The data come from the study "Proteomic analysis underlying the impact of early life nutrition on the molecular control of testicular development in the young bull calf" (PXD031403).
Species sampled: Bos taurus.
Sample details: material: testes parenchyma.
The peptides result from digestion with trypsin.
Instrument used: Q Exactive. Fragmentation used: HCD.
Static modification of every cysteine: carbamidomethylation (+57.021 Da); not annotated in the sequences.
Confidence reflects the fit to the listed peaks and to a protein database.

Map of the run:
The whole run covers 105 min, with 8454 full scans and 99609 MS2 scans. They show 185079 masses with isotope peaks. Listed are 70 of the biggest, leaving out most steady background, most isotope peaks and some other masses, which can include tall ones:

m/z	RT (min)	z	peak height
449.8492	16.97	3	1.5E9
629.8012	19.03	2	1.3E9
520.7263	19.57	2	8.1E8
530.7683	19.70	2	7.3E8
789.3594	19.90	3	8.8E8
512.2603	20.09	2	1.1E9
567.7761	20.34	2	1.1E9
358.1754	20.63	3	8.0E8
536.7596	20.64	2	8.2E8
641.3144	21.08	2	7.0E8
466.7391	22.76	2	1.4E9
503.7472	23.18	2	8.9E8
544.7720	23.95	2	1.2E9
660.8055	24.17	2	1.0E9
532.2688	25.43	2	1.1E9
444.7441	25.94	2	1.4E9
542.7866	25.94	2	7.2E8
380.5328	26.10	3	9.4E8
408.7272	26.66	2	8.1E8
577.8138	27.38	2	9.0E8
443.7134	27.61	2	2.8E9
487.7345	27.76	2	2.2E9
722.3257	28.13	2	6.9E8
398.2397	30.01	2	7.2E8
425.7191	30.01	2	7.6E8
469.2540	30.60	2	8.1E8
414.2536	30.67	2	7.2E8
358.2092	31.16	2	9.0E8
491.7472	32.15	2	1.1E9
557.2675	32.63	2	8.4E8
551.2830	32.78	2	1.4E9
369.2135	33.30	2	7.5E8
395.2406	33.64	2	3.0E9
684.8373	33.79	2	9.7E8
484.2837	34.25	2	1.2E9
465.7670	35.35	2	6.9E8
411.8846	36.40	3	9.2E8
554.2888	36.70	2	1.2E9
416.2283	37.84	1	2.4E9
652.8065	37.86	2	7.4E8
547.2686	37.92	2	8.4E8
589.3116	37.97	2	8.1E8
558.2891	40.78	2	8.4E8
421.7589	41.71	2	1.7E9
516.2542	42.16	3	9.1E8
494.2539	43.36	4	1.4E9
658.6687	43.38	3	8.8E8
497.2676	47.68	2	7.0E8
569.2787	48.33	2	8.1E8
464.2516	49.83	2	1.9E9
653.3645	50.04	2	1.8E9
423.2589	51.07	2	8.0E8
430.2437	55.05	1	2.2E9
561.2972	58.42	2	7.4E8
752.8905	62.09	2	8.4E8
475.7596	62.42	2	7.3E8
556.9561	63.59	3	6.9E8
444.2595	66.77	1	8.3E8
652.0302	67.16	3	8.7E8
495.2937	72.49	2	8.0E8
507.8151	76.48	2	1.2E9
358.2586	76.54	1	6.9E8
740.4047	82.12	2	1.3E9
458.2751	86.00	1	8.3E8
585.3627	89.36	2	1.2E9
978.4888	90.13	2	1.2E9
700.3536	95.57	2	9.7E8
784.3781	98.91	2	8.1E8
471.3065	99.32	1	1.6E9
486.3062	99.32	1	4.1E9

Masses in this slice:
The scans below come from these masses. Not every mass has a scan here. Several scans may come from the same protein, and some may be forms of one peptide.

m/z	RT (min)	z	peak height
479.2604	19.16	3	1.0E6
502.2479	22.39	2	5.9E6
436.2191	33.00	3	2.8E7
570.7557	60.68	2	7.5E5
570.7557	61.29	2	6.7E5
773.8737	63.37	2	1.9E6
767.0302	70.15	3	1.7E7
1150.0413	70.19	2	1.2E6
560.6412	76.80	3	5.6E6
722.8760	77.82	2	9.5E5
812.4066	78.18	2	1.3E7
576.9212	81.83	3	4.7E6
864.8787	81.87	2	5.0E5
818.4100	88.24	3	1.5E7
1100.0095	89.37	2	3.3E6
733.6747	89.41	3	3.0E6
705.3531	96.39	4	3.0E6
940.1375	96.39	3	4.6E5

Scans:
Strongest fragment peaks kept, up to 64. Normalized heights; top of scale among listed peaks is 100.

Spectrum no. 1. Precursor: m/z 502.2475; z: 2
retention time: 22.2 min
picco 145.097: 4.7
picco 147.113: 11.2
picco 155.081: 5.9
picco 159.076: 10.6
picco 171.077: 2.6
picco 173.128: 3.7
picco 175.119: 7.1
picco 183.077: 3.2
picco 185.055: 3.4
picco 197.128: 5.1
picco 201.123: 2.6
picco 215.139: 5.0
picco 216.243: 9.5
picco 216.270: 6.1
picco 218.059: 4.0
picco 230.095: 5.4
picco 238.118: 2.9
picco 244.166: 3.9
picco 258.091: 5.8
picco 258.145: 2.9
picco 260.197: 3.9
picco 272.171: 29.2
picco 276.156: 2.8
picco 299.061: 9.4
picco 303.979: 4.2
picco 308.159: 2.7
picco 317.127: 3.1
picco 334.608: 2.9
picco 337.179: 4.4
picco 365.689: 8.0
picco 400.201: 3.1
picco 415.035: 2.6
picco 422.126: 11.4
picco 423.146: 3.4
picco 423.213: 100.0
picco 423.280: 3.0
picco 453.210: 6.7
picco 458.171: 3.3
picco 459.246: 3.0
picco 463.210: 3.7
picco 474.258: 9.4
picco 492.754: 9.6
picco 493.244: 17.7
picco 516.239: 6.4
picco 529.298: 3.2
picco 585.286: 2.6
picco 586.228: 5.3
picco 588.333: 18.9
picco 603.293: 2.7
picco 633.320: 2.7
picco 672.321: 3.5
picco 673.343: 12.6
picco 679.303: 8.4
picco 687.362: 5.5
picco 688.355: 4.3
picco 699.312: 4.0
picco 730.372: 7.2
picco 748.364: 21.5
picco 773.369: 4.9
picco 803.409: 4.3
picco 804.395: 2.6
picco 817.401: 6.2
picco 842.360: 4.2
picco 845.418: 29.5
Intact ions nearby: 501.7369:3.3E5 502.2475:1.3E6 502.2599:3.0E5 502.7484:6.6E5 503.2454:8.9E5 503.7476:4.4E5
Best hit: GTPCAEQIK
Confidence in the match: 0.99
Peaks accounted for: y1 at 147.113, y2 at 260.197, y5 at 588.333, y6 at 748.364, y7 at 845.418, y7++ at 423.213, b2 at 159.076, b3-H2O at 238.118, precursor-H2O++ at 493.244, internal PC-CO at 230.095, internal PC at 258.091, internal PCAE at 458.171, internal PCAEQ at 586.228, internal PCAEQI at 699.312

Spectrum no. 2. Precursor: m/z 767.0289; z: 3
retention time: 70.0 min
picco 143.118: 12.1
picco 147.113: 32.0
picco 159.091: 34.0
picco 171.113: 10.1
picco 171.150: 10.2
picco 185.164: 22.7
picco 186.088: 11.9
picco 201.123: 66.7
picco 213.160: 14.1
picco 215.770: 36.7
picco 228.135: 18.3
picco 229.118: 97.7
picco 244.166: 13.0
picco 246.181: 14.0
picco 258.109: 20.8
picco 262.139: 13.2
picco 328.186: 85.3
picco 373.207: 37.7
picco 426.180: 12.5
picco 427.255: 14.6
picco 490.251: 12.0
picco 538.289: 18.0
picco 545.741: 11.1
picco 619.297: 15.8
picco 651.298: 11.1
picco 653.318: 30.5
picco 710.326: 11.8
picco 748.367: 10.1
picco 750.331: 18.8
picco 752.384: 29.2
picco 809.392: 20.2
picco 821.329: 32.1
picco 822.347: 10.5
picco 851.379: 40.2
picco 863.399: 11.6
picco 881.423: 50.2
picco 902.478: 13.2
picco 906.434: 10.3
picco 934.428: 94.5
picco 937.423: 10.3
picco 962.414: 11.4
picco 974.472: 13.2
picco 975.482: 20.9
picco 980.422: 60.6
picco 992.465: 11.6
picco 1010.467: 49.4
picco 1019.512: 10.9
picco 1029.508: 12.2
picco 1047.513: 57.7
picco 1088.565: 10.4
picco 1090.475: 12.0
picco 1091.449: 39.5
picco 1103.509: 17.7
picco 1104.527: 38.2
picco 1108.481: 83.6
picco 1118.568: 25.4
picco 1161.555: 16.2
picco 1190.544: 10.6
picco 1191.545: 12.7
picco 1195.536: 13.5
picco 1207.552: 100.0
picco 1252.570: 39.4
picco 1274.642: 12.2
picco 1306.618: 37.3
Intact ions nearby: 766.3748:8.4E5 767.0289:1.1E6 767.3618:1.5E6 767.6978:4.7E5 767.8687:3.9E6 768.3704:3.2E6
Best hit: ADYDREALLGGQEEVDEYVK
Confidence in the match: 0.99
Peaks accounted for: y1 at 147.113, y2 at 246.181, y4 at 538.289, y5 at 653.318, y6 at 752.384, y7 at 881.423, y8 at 1010.467, y10 at 1195.536, y11 at 1252.570, y17++ at 975.482, b8 at 934.428, b9 at 1047.513, b10 at 1104.527, b11 at 1161.555, y8-H2O at 992.465, b9-H2O at 1029.508, a8 at 906.434, a9 at 1019.512, internal LGG at 228.135, internal EALL at 427.255

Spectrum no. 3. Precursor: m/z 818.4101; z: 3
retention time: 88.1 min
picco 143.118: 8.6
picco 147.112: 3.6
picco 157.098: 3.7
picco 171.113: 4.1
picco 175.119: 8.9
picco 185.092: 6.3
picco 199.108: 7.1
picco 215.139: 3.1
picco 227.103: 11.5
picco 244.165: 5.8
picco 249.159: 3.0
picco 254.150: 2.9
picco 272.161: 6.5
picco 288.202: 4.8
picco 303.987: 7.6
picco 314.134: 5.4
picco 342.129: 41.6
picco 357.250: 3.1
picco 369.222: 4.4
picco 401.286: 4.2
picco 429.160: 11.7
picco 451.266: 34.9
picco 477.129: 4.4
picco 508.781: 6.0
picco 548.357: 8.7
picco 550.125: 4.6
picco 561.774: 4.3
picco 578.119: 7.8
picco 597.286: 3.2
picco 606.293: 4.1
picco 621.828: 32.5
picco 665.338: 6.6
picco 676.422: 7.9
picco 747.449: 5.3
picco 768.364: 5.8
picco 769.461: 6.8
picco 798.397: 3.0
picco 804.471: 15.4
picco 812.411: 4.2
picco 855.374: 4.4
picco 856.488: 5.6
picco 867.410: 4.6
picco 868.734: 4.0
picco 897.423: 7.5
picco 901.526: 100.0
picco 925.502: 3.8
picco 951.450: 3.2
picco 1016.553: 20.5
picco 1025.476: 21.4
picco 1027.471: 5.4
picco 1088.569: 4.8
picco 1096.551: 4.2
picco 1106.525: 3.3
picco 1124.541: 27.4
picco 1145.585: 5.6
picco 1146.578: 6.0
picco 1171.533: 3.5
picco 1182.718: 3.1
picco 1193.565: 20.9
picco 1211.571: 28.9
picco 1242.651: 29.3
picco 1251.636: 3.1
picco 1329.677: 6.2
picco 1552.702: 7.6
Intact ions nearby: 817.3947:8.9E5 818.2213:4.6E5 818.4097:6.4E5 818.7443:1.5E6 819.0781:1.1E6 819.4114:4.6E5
Best hit: GLTMLDHEQVSPEDPGAQFLIR
Confidence in the match: 0.99
Peaks accounted for: y1 at 175.119, y2 at 288.202, y3 at 401.286, y4 at 548.357, y5 at 676.422, y6 at 747.449, y7 at 804.471, y8 at 901.526, y8++ at 451.266, y9 at 1016.553, y9++ at 508.781, y10 at 1145.585, y11 at 1242.651, y11++ at 621.828, y12 at 1329.677, y12++ at 665.338, b2 at 171.113, b3 at 272.161, b7 at 768.364, b8 at 897.423, b9 at 1025.476, b10 at 1124.541, b11 at 1211.571, b11++ at 606.293, b14 at 1552.702, b3-H2O at 254.150, b10-H2O at 1106.525, b11-H2O at 1193.565, b11-H2O++ at 597.286, a2 at 143.118, a3 at 244.165, a10 at 1096.551, precursor-H2O+++ at 812.411, internal SP-CO at 157.098, internal SP at 185.092, internal PE-CO at 199.108, internal LT at 215.139, internal PE at 227.103, internal SPE at 314.134, internal PED at 342.129, internal SPED at 429.160

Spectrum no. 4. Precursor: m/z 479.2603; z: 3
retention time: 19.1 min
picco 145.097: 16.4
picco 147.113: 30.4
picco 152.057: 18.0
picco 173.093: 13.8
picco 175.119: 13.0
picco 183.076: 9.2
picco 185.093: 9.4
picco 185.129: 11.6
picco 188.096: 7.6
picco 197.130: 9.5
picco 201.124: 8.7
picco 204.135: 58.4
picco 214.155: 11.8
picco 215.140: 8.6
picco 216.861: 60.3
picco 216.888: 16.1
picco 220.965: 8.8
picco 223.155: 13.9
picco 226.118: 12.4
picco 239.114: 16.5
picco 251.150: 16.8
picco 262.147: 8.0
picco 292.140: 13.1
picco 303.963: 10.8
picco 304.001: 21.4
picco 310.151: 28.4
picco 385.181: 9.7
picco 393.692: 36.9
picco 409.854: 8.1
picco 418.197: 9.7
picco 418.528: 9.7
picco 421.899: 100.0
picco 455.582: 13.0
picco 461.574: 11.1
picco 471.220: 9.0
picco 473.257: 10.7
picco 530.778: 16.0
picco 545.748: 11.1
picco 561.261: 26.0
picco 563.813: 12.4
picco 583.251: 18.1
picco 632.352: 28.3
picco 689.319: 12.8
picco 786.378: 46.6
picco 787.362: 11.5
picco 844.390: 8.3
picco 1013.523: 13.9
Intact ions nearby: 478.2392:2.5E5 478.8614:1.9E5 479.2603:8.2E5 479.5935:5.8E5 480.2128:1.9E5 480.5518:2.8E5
Best hit: ATHIKVPQNQN[Deamidated]GK
Confidence in the match: 0.95
Peaks accounted for: y1 at 147.113, y2 at 204.135, y5 at 561.261, y6 at 689.319, y7 at 786.378, y7++ at 393.692, y9 at 1013.523, y10++ at 563.813, y11++ at 632.352, y11+++ at 421.899, y12+++ at 455.582, b2 at 173.093, b3 at 310.151, y7-NH3++ at 385.181, b3-H2O at 292.140, a2 at 145.097, precursor-H2O+++ at 473.257, internal VP at 197.130, internal HI-CO at 223.155, internal PQ at 226.118, internal TH at 239.114, internal HI at 251.150, internal PQNQN[Deamidated] at 583.251

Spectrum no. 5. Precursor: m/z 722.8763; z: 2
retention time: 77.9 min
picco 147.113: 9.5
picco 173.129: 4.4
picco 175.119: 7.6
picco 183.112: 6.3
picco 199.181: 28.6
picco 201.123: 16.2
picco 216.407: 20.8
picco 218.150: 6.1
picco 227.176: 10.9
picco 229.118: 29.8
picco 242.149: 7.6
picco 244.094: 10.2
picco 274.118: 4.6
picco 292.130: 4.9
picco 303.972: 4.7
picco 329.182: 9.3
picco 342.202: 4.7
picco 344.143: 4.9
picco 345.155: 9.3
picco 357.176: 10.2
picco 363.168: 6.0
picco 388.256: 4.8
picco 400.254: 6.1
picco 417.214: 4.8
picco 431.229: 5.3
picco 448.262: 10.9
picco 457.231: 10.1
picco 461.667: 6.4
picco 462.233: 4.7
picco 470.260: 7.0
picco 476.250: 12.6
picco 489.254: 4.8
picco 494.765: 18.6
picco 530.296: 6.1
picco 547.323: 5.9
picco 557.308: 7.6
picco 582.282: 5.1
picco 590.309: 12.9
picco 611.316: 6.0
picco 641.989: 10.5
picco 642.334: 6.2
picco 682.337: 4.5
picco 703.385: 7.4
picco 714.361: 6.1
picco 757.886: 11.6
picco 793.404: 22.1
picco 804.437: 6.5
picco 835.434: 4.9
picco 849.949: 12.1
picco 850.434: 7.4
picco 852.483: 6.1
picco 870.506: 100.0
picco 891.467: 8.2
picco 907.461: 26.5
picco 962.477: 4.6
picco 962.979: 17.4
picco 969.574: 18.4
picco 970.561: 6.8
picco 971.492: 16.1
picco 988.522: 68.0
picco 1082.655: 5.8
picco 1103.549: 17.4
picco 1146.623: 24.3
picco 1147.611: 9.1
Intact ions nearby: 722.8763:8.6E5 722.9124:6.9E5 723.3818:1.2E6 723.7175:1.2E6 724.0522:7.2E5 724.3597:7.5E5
Best hit: LDIDPSTITWQR
Confidence in the match: 0.99
Peaks accounted for: y1 at 175.119, y3 at 489.254, y4 at 590.309, y5 at 703.385, y6 at 804.437, y7 at 891.467, y8 at 988.522, y8++ at 494.765, y9 at 1103.549, b2 at 229.118, b3 at 342.202, b4 at 457.231, y8-NH3 at 971.492, a2 at 201.123, precursor-NH3++ at 714.361, internal DID at 344.143
Probable second peptide in the scan: FGSALVPTGNLQLK/2 at m/z 722.91, with y1 at 147.113, b3 at 292.130, b4 at 363.168, y3 at 388.256, b5 at 476.250, y8 at 870.506, y9 at 969.574, y10 at 1082.655

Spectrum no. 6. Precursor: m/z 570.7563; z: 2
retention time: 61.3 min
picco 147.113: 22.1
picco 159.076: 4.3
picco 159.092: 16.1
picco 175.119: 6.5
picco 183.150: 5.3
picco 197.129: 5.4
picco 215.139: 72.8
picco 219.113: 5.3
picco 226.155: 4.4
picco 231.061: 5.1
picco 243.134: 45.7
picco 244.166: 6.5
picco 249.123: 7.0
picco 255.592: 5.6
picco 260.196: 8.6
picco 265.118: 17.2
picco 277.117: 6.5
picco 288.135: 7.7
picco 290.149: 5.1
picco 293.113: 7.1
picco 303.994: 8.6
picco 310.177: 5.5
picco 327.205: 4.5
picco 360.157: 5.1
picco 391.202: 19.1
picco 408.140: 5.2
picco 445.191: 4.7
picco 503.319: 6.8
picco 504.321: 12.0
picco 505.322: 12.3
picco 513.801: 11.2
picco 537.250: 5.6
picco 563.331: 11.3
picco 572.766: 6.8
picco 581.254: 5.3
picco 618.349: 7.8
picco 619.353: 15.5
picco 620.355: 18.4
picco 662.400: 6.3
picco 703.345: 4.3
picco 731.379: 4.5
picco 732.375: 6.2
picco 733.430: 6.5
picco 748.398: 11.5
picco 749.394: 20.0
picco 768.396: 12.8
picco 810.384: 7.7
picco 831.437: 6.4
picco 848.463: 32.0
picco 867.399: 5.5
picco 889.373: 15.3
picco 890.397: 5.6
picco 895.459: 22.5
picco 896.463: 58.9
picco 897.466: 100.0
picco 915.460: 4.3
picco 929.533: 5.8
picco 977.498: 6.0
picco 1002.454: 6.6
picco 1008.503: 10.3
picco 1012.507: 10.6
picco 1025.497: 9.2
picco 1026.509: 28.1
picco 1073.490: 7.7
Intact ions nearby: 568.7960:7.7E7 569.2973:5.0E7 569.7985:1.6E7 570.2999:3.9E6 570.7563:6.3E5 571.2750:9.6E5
Best hit: no reliable match

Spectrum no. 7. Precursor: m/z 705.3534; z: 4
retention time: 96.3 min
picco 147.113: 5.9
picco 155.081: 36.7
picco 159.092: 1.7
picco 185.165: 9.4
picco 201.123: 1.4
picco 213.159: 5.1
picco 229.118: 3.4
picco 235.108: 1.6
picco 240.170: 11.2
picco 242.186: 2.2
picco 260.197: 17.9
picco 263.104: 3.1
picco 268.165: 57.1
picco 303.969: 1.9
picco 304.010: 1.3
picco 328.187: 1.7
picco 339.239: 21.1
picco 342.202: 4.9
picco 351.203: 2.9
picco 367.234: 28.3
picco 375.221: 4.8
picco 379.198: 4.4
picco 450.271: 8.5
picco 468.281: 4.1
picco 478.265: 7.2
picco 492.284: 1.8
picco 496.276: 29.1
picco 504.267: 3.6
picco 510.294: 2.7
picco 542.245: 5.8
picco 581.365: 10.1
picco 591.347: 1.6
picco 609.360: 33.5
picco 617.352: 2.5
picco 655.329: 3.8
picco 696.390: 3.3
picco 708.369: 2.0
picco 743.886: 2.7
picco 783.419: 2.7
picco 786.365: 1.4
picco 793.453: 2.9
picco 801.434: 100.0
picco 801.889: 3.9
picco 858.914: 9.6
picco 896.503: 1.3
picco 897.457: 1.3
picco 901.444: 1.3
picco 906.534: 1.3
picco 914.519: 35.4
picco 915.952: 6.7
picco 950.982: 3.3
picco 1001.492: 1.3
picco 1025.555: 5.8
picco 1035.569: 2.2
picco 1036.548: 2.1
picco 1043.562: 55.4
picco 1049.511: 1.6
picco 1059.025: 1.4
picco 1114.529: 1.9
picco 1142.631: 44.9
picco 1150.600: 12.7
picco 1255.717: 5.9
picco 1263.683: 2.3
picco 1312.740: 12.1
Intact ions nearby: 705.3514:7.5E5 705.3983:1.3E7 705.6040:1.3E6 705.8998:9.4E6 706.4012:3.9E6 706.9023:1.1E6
Best hit: VIDFVENTALDDAEEESFRQLHLK
Confidence in the match: 0.90
Peaks accounted for: y1 at 147.113, y2 at 260.197, y11++ at 708.369, y12++ at 743.886, y14++ at 858.914, y16++ at 950.982, y17++ at 1001.492, b2 at 213.159, b3 at 328.187, y2-H2O at 242.186, y18-H2O++ at 1049.511, y19-NH3++ at 1114.529, a2 at 185.165
Probable second peptide in the scan: PGIVELPSLEDLK/2 at m/z 705.40, with b2 at 155.081, b3 at 268.165, b4 at 367.234, y3 at 375.221, b5 at 496.276, y4 at 504.267, b6 at 609.360, y5 at 617.352, y7 at 801.434, b9 at 906.534, y8 at 914.519, b10 at 1035.569, y9 at 1043.562, y10 at 1142.631, b11 at 1150.600, y11 at 1255.717, b12 at 1263.683, y12 at 1312.740

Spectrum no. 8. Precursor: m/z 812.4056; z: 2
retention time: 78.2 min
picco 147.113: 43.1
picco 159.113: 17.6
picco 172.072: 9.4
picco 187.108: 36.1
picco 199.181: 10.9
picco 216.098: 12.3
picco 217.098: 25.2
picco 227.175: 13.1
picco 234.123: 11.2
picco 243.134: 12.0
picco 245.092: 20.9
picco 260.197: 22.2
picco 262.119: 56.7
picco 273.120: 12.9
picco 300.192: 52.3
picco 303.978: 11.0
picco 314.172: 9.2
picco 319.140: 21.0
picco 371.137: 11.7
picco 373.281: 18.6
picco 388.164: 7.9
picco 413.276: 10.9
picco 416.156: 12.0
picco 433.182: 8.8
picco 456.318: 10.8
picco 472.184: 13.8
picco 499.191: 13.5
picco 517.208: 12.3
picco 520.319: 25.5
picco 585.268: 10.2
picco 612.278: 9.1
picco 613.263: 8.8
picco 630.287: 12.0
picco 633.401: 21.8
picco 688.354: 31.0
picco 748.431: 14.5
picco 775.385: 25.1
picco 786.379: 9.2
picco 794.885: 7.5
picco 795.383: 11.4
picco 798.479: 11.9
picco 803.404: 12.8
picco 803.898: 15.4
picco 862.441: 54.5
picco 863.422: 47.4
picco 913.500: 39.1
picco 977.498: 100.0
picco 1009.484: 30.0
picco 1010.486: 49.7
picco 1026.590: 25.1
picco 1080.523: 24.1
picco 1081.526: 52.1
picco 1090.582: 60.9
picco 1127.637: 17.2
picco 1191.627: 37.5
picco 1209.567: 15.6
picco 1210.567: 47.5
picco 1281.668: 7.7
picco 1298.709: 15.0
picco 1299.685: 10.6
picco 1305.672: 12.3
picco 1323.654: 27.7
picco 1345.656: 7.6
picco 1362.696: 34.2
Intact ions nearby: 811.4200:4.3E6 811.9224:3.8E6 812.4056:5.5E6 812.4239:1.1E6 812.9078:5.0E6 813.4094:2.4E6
Best hit: no reliable match

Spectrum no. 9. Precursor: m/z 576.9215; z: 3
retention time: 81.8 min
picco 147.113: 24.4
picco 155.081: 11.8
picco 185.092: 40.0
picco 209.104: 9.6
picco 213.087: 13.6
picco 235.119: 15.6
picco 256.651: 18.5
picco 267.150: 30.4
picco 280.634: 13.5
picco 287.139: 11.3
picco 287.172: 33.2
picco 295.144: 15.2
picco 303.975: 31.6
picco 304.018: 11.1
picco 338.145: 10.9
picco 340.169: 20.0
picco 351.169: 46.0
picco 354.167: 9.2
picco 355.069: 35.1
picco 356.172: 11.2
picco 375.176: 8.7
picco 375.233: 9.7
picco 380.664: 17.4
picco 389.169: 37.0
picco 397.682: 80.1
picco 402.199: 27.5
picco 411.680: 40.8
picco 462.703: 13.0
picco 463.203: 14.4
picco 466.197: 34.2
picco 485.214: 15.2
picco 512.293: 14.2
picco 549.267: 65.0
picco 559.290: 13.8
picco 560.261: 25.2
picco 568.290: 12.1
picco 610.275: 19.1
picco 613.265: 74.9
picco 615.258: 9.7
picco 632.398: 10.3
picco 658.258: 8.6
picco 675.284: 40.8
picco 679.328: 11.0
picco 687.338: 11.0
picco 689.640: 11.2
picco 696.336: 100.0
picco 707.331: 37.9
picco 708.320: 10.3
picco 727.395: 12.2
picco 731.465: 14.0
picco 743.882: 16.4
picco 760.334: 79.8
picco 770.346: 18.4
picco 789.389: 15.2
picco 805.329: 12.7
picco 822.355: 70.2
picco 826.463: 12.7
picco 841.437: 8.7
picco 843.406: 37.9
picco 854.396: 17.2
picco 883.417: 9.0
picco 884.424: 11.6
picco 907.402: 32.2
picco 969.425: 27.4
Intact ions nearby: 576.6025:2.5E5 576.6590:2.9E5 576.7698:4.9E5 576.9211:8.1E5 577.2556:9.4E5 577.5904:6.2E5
Best hit: DPPHNNFFFFDGM[Oxidation]K
Confidence in the match: 0.99
Peaks accounted for: y1 at 147.113, y3 at 351.169, y4 at 466.197, y5 at 613.265, y6 at 760.334, y7 at 907.402, b2 at 213.087, b6 at 675.284, b6++ at 338.145, b7 at 822.355, b7++ at 411.680, b8 at 969.425, b8++ at 485.214, y3-CH4SO at 287.172, y4-CH4SO at 402.199, y5-CH4SO at 549.267, y6-CH4SO at 696.336, y7-CH4SO at 843.406, b6-NH3 at 658.258, b7-NH3 at 805.329, a2 at 185.092, internal PHNN at 463.203, internal PPHNN at 560.261, internal PHNNF at 610.275, internal PPHNNF at 707.331

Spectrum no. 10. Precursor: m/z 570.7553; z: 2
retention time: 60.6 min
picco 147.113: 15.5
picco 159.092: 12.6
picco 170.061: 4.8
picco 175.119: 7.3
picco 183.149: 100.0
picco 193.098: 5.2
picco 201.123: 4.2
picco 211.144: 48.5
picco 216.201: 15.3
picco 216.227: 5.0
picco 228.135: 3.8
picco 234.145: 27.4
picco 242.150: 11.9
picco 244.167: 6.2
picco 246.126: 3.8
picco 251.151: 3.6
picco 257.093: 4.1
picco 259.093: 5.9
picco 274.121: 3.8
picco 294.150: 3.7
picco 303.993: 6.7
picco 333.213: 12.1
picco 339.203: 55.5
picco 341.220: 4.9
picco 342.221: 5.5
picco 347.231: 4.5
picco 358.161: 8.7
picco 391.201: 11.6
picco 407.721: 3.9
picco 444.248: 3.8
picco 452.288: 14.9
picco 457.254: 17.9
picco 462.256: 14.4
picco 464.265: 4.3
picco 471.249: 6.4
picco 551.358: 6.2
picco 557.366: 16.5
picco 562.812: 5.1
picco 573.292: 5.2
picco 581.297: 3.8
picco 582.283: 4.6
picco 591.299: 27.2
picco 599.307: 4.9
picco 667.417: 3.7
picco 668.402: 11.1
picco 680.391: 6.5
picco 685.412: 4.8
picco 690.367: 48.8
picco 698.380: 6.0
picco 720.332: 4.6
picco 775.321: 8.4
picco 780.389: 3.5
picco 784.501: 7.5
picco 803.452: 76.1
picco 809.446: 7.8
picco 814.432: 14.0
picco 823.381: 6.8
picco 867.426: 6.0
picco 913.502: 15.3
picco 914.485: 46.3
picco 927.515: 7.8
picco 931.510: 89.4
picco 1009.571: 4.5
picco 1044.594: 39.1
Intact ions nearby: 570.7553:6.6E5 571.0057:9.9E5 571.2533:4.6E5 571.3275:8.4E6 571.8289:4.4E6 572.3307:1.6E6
Best hit: WSFDDVPM[Oxidation]K
Confidence in the match: 0.55
Peaks accounted for: y1 at 147.113, y2 at 294.150, y3 at 391.201, y6 at 720.332, b2 at 274.121, a2 at 246.126, imm W at 159.092

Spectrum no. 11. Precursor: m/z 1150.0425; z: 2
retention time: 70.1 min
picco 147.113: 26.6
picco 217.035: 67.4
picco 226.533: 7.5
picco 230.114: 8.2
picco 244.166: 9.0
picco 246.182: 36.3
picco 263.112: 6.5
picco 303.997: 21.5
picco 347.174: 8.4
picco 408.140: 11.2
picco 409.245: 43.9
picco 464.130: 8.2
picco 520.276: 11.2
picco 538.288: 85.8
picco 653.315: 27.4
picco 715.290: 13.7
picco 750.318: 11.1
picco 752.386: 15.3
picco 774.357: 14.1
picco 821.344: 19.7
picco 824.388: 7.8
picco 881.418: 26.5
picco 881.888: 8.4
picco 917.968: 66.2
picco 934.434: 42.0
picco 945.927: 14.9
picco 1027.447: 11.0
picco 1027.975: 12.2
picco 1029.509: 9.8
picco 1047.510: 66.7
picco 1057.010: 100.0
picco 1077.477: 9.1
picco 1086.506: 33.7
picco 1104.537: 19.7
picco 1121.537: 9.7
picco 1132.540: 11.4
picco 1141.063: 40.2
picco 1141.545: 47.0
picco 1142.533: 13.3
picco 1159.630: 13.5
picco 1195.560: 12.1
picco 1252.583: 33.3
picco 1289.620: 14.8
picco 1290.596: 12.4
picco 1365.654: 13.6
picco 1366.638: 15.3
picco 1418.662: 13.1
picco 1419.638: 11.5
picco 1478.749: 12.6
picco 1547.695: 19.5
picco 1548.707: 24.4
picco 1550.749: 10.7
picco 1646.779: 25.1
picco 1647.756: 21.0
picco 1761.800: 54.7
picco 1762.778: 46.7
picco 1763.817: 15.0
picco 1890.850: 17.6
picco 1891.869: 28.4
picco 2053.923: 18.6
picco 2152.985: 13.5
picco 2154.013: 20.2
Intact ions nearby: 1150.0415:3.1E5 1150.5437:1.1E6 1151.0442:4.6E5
The same neutral mass as scan 2, at another charge and at about the same time. Shared peaks include scan 2's y1, y2, y4, y5, y6, y7, y10 and y11.
Best hit: ADYDREALLGGQEEVDEYVK
Confidence in the match: 0.99
Peaks accounted for: y1 at 147.113, y2 at 246.182, y3 at 409.245, y4 at 538.288, y5 at 653.315, y6 at 752.386, y7 at 881.418, y10 at 1195.560, y11 at 1252.583, y12 at 1365.654, y13 at 1478.749, y16++ at 917.968, y18++ at 1057.010, b6 at 750.318, b7 at 821.344, b8 at 934.434, b9 at 1047.510, b10 at 1104.537, b12 at 1289.620, b13 at 1418.662, b14 at 1547.695, b14++ at 774.357, b15 at 1646.779, b16 at 1761.800, b17 at 1890.850, b17++ at 945.927, b18 at 2053.923, b18++ at 1027.447, b19 at 2152.985, y4-H2O at 520.276, b9-H2O at 1029.509, b10-H2O at 1086.506, precursor-NH3++ at 1141.545, internal DEY at 408.140, b14 isotope at 1548.707, b17 isotope at 1891.869

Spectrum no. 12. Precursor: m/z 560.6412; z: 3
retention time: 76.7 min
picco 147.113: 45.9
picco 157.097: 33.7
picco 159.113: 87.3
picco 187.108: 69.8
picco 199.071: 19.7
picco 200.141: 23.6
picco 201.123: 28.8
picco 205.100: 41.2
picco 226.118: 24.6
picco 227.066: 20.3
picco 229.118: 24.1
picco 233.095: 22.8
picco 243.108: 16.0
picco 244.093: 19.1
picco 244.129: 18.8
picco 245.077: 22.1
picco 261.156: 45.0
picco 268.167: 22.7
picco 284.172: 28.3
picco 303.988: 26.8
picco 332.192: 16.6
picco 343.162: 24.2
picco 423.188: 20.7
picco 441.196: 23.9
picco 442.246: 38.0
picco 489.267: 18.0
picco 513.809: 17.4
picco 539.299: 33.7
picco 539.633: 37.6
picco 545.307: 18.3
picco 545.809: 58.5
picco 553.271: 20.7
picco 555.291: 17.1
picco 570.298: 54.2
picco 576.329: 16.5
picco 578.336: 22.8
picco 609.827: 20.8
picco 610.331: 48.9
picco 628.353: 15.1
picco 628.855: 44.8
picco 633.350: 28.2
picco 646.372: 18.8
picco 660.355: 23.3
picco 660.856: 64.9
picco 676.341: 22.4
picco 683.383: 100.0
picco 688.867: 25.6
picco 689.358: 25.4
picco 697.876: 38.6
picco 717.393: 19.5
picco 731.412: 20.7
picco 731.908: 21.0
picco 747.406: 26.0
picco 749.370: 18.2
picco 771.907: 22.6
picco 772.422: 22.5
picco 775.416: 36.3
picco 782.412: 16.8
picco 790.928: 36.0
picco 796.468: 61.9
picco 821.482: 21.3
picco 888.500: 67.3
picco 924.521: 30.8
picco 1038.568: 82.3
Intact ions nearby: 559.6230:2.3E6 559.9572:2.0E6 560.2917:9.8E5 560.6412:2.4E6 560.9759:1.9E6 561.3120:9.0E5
Best hit: VSVENINQLLQSAHK
Confidence in the match: 0.99
Peaks accounted for: y1 at 147.113, y2 at 284.172, y5 at 570.298, y6 at 683.383, y7 at 796.468, y8 at 924.521, y9 at 1038.568, y10++ at 576.329, y11++ at 633.350, y12++ at 697.876, y13++ at 747.406, y14++ at 790.928, b2 at 187.108, y5-NH3 at 553.271, y12-H2O++ at 688.867, y12-NH3++ at 689.358, y14-NH3++ at 782.412, b3-H2O at 268.167, a2 at 159.113, internal VE-CO at 201.123, internal VE at 229.118, internal NQ at 243.108, internal EN at 244.093, internal VEN at 343.162

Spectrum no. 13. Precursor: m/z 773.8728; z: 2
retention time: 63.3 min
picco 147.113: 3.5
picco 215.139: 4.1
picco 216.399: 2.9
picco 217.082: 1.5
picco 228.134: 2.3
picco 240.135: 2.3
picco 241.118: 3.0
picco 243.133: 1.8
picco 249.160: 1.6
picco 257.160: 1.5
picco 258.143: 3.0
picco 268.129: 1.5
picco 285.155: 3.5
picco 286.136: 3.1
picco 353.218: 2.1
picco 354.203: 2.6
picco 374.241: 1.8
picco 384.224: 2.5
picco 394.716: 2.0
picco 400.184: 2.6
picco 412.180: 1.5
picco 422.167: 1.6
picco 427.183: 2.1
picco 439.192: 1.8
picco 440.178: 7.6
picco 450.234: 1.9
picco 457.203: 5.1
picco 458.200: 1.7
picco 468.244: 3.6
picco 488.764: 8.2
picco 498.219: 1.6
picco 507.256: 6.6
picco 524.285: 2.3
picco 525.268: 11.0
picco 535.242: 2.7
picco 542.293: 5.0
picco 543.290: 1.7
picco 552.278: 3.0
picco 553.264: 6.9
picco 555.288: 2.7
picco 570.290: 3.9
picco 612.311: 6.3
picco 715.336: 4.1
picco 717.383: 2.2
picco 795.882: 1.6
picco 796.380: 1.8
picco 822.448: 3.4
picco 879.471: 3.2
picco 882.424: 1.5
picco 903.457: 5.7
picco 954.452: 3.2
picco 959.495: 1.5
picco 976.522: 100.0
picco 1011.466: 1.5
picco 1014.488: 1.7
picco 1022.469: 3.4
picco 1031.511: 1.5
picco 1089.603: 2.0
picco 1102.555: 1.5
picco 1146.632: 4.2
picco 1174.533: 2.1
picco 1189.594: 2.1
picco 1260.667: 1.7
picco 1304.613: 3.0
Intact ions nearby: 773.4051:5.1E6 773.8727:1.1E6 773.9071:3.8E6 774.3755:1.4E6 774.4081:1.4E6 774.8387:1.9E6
Best hit: ELSDAQWEDVVQK
Confidence in the match: 0.45
Next best: EISDAQWEDVVQK (0.45)
Peaks accounted for, taking the likeliest candidate: y1 at 147.113, y3 at 374.241, y6 at 717.383, y7 at 903.457, y8 at 1031.511, y9 at 1102.555, y11 at 1304.613, b2 at 243.133, y2-H2O at 257.160, y2-NH3 at 258.143, y8-NH3 at 1014.488, y8-H2O++ at 507.256, b4-H2O at 427.183, b5-H2O at 498.219, a2 at 215.139

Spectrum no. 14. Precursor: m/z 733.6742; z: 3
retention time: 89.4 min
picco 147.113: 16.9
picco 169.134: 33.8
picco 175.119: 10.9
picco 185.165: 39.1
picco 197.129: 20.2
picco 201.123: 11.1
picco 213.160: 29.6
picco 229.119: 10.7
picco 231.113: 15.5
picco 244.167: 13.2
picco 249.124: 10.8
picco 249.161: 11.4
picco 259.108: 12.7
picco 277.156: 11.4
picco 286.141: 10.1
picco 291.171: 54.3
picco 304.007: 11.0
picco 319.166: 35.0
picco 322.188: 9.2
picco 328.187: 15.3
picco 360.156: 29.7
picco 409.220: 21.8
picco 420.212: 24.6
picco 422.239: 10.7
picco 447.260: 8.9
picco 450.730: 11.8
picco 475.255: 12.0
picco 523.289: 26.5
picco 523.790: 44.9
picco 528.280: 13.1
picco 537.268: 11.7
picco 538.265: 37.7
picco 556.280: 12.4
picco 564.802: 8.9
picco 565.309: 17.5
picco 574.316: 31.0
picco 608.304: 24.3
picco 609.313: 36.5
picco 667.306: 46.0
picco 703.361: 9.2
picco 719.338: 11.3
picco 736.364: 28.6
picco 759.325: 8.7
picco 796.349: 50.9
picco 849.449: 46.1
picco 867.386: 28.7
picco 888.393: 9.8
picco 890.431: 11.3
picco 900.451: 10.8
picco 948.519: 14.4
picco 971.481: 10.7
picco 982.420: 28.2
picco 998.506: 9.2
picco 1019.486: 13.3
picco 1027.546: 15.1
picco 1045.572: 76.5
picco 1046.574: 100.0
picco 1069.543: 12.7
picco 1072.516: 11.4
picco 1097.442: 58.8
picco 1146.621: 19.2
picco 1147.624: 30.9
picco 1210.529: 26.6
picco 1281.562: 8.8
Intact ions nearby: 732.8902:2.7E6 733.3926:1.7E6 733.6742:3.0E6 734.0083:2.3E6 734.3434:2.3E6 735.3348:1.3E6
Best hit: VIDFVENTALDDAEEESFR
Confidence in the match: 0.99
Peaks accounted for: y1 at 175.119, y2 at 322.188, y3 at 409.220, y4 at 538.265, y5 at 667.306, y6 at 796.349, y7 at 867.386, y8 at 982.420, y9 at 1097.442, y10 at 1210.529, y11 at 1281.562, b2 at 213.160, b3 at 328.187, b4 at 475.255, b6 at 703.361, b8-H2O at 900.451, b9-H2O at 971.481, a2 at 185.165, a4 at 447.260

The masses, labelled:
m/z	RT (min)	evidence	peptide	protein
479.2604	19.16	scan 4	ATHIKVPQNQN[Deamidated]GK	NCL
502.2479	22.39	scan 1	GTPCAEQIK	BCCIP
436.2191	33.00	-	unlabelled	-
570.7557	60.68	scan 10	WSFDDVPM[Oxidation]K (uncertain)	BCCIP, if the peptide is right
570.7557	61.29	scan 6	unlabelled	-
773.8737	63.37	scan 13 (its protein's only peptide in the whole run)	ELSDAQWEDVVQK (I or L uncertain)	MEA1 (rests on one peptide)
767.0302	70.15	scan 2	ADYDREALLGGQEEVDEYVK	RCN2
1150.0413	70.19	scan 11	ADYDREALLGGQEEVDEYVK	RCN2
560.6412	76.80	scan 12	VSVENINQLLQSAHK	CIAPIN1
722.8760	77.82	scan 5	LDIDPSTITWQR	MTHFD1L
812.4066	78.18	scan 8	unlabelled	-
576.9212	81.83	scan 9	DPPHNNFFFFDGM[Oxidation]K	SAE1
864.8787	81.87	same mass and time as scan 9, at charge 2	DPPHNNFFFFDGM[Oxidation]K	SAE1
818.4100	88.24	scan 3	GLTMLDHEQVSPEDPGAQFLIR	SAE1
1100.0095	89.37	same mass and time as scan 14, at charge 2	VIDFVENTALDDAEEESFR	RCN2
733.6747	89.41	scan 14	VIDFVENTALDDAEEESFR	RCN2
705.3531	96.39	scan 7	VIDFVENTALDDAEEESFRQLHLK	RCN2
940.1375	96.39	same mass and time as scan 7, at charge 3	VIDFVENTALDDAEEESFRQLHLK	RCN2

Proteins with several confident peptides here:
- Scans 2, 7, 11 and 14: 3 peptides of Reticulocalbin-2 (RCN2, Q0VCQ9). These scans cover residues 37-56 and 130-153 of its 317 residues.
- Scans 3 and 9: 2 peptides of SUMO-activating enzyme subunit 1 (SAE1, A2VE14). These scans cover residues 62-83 and 322-335 of its 346 residues.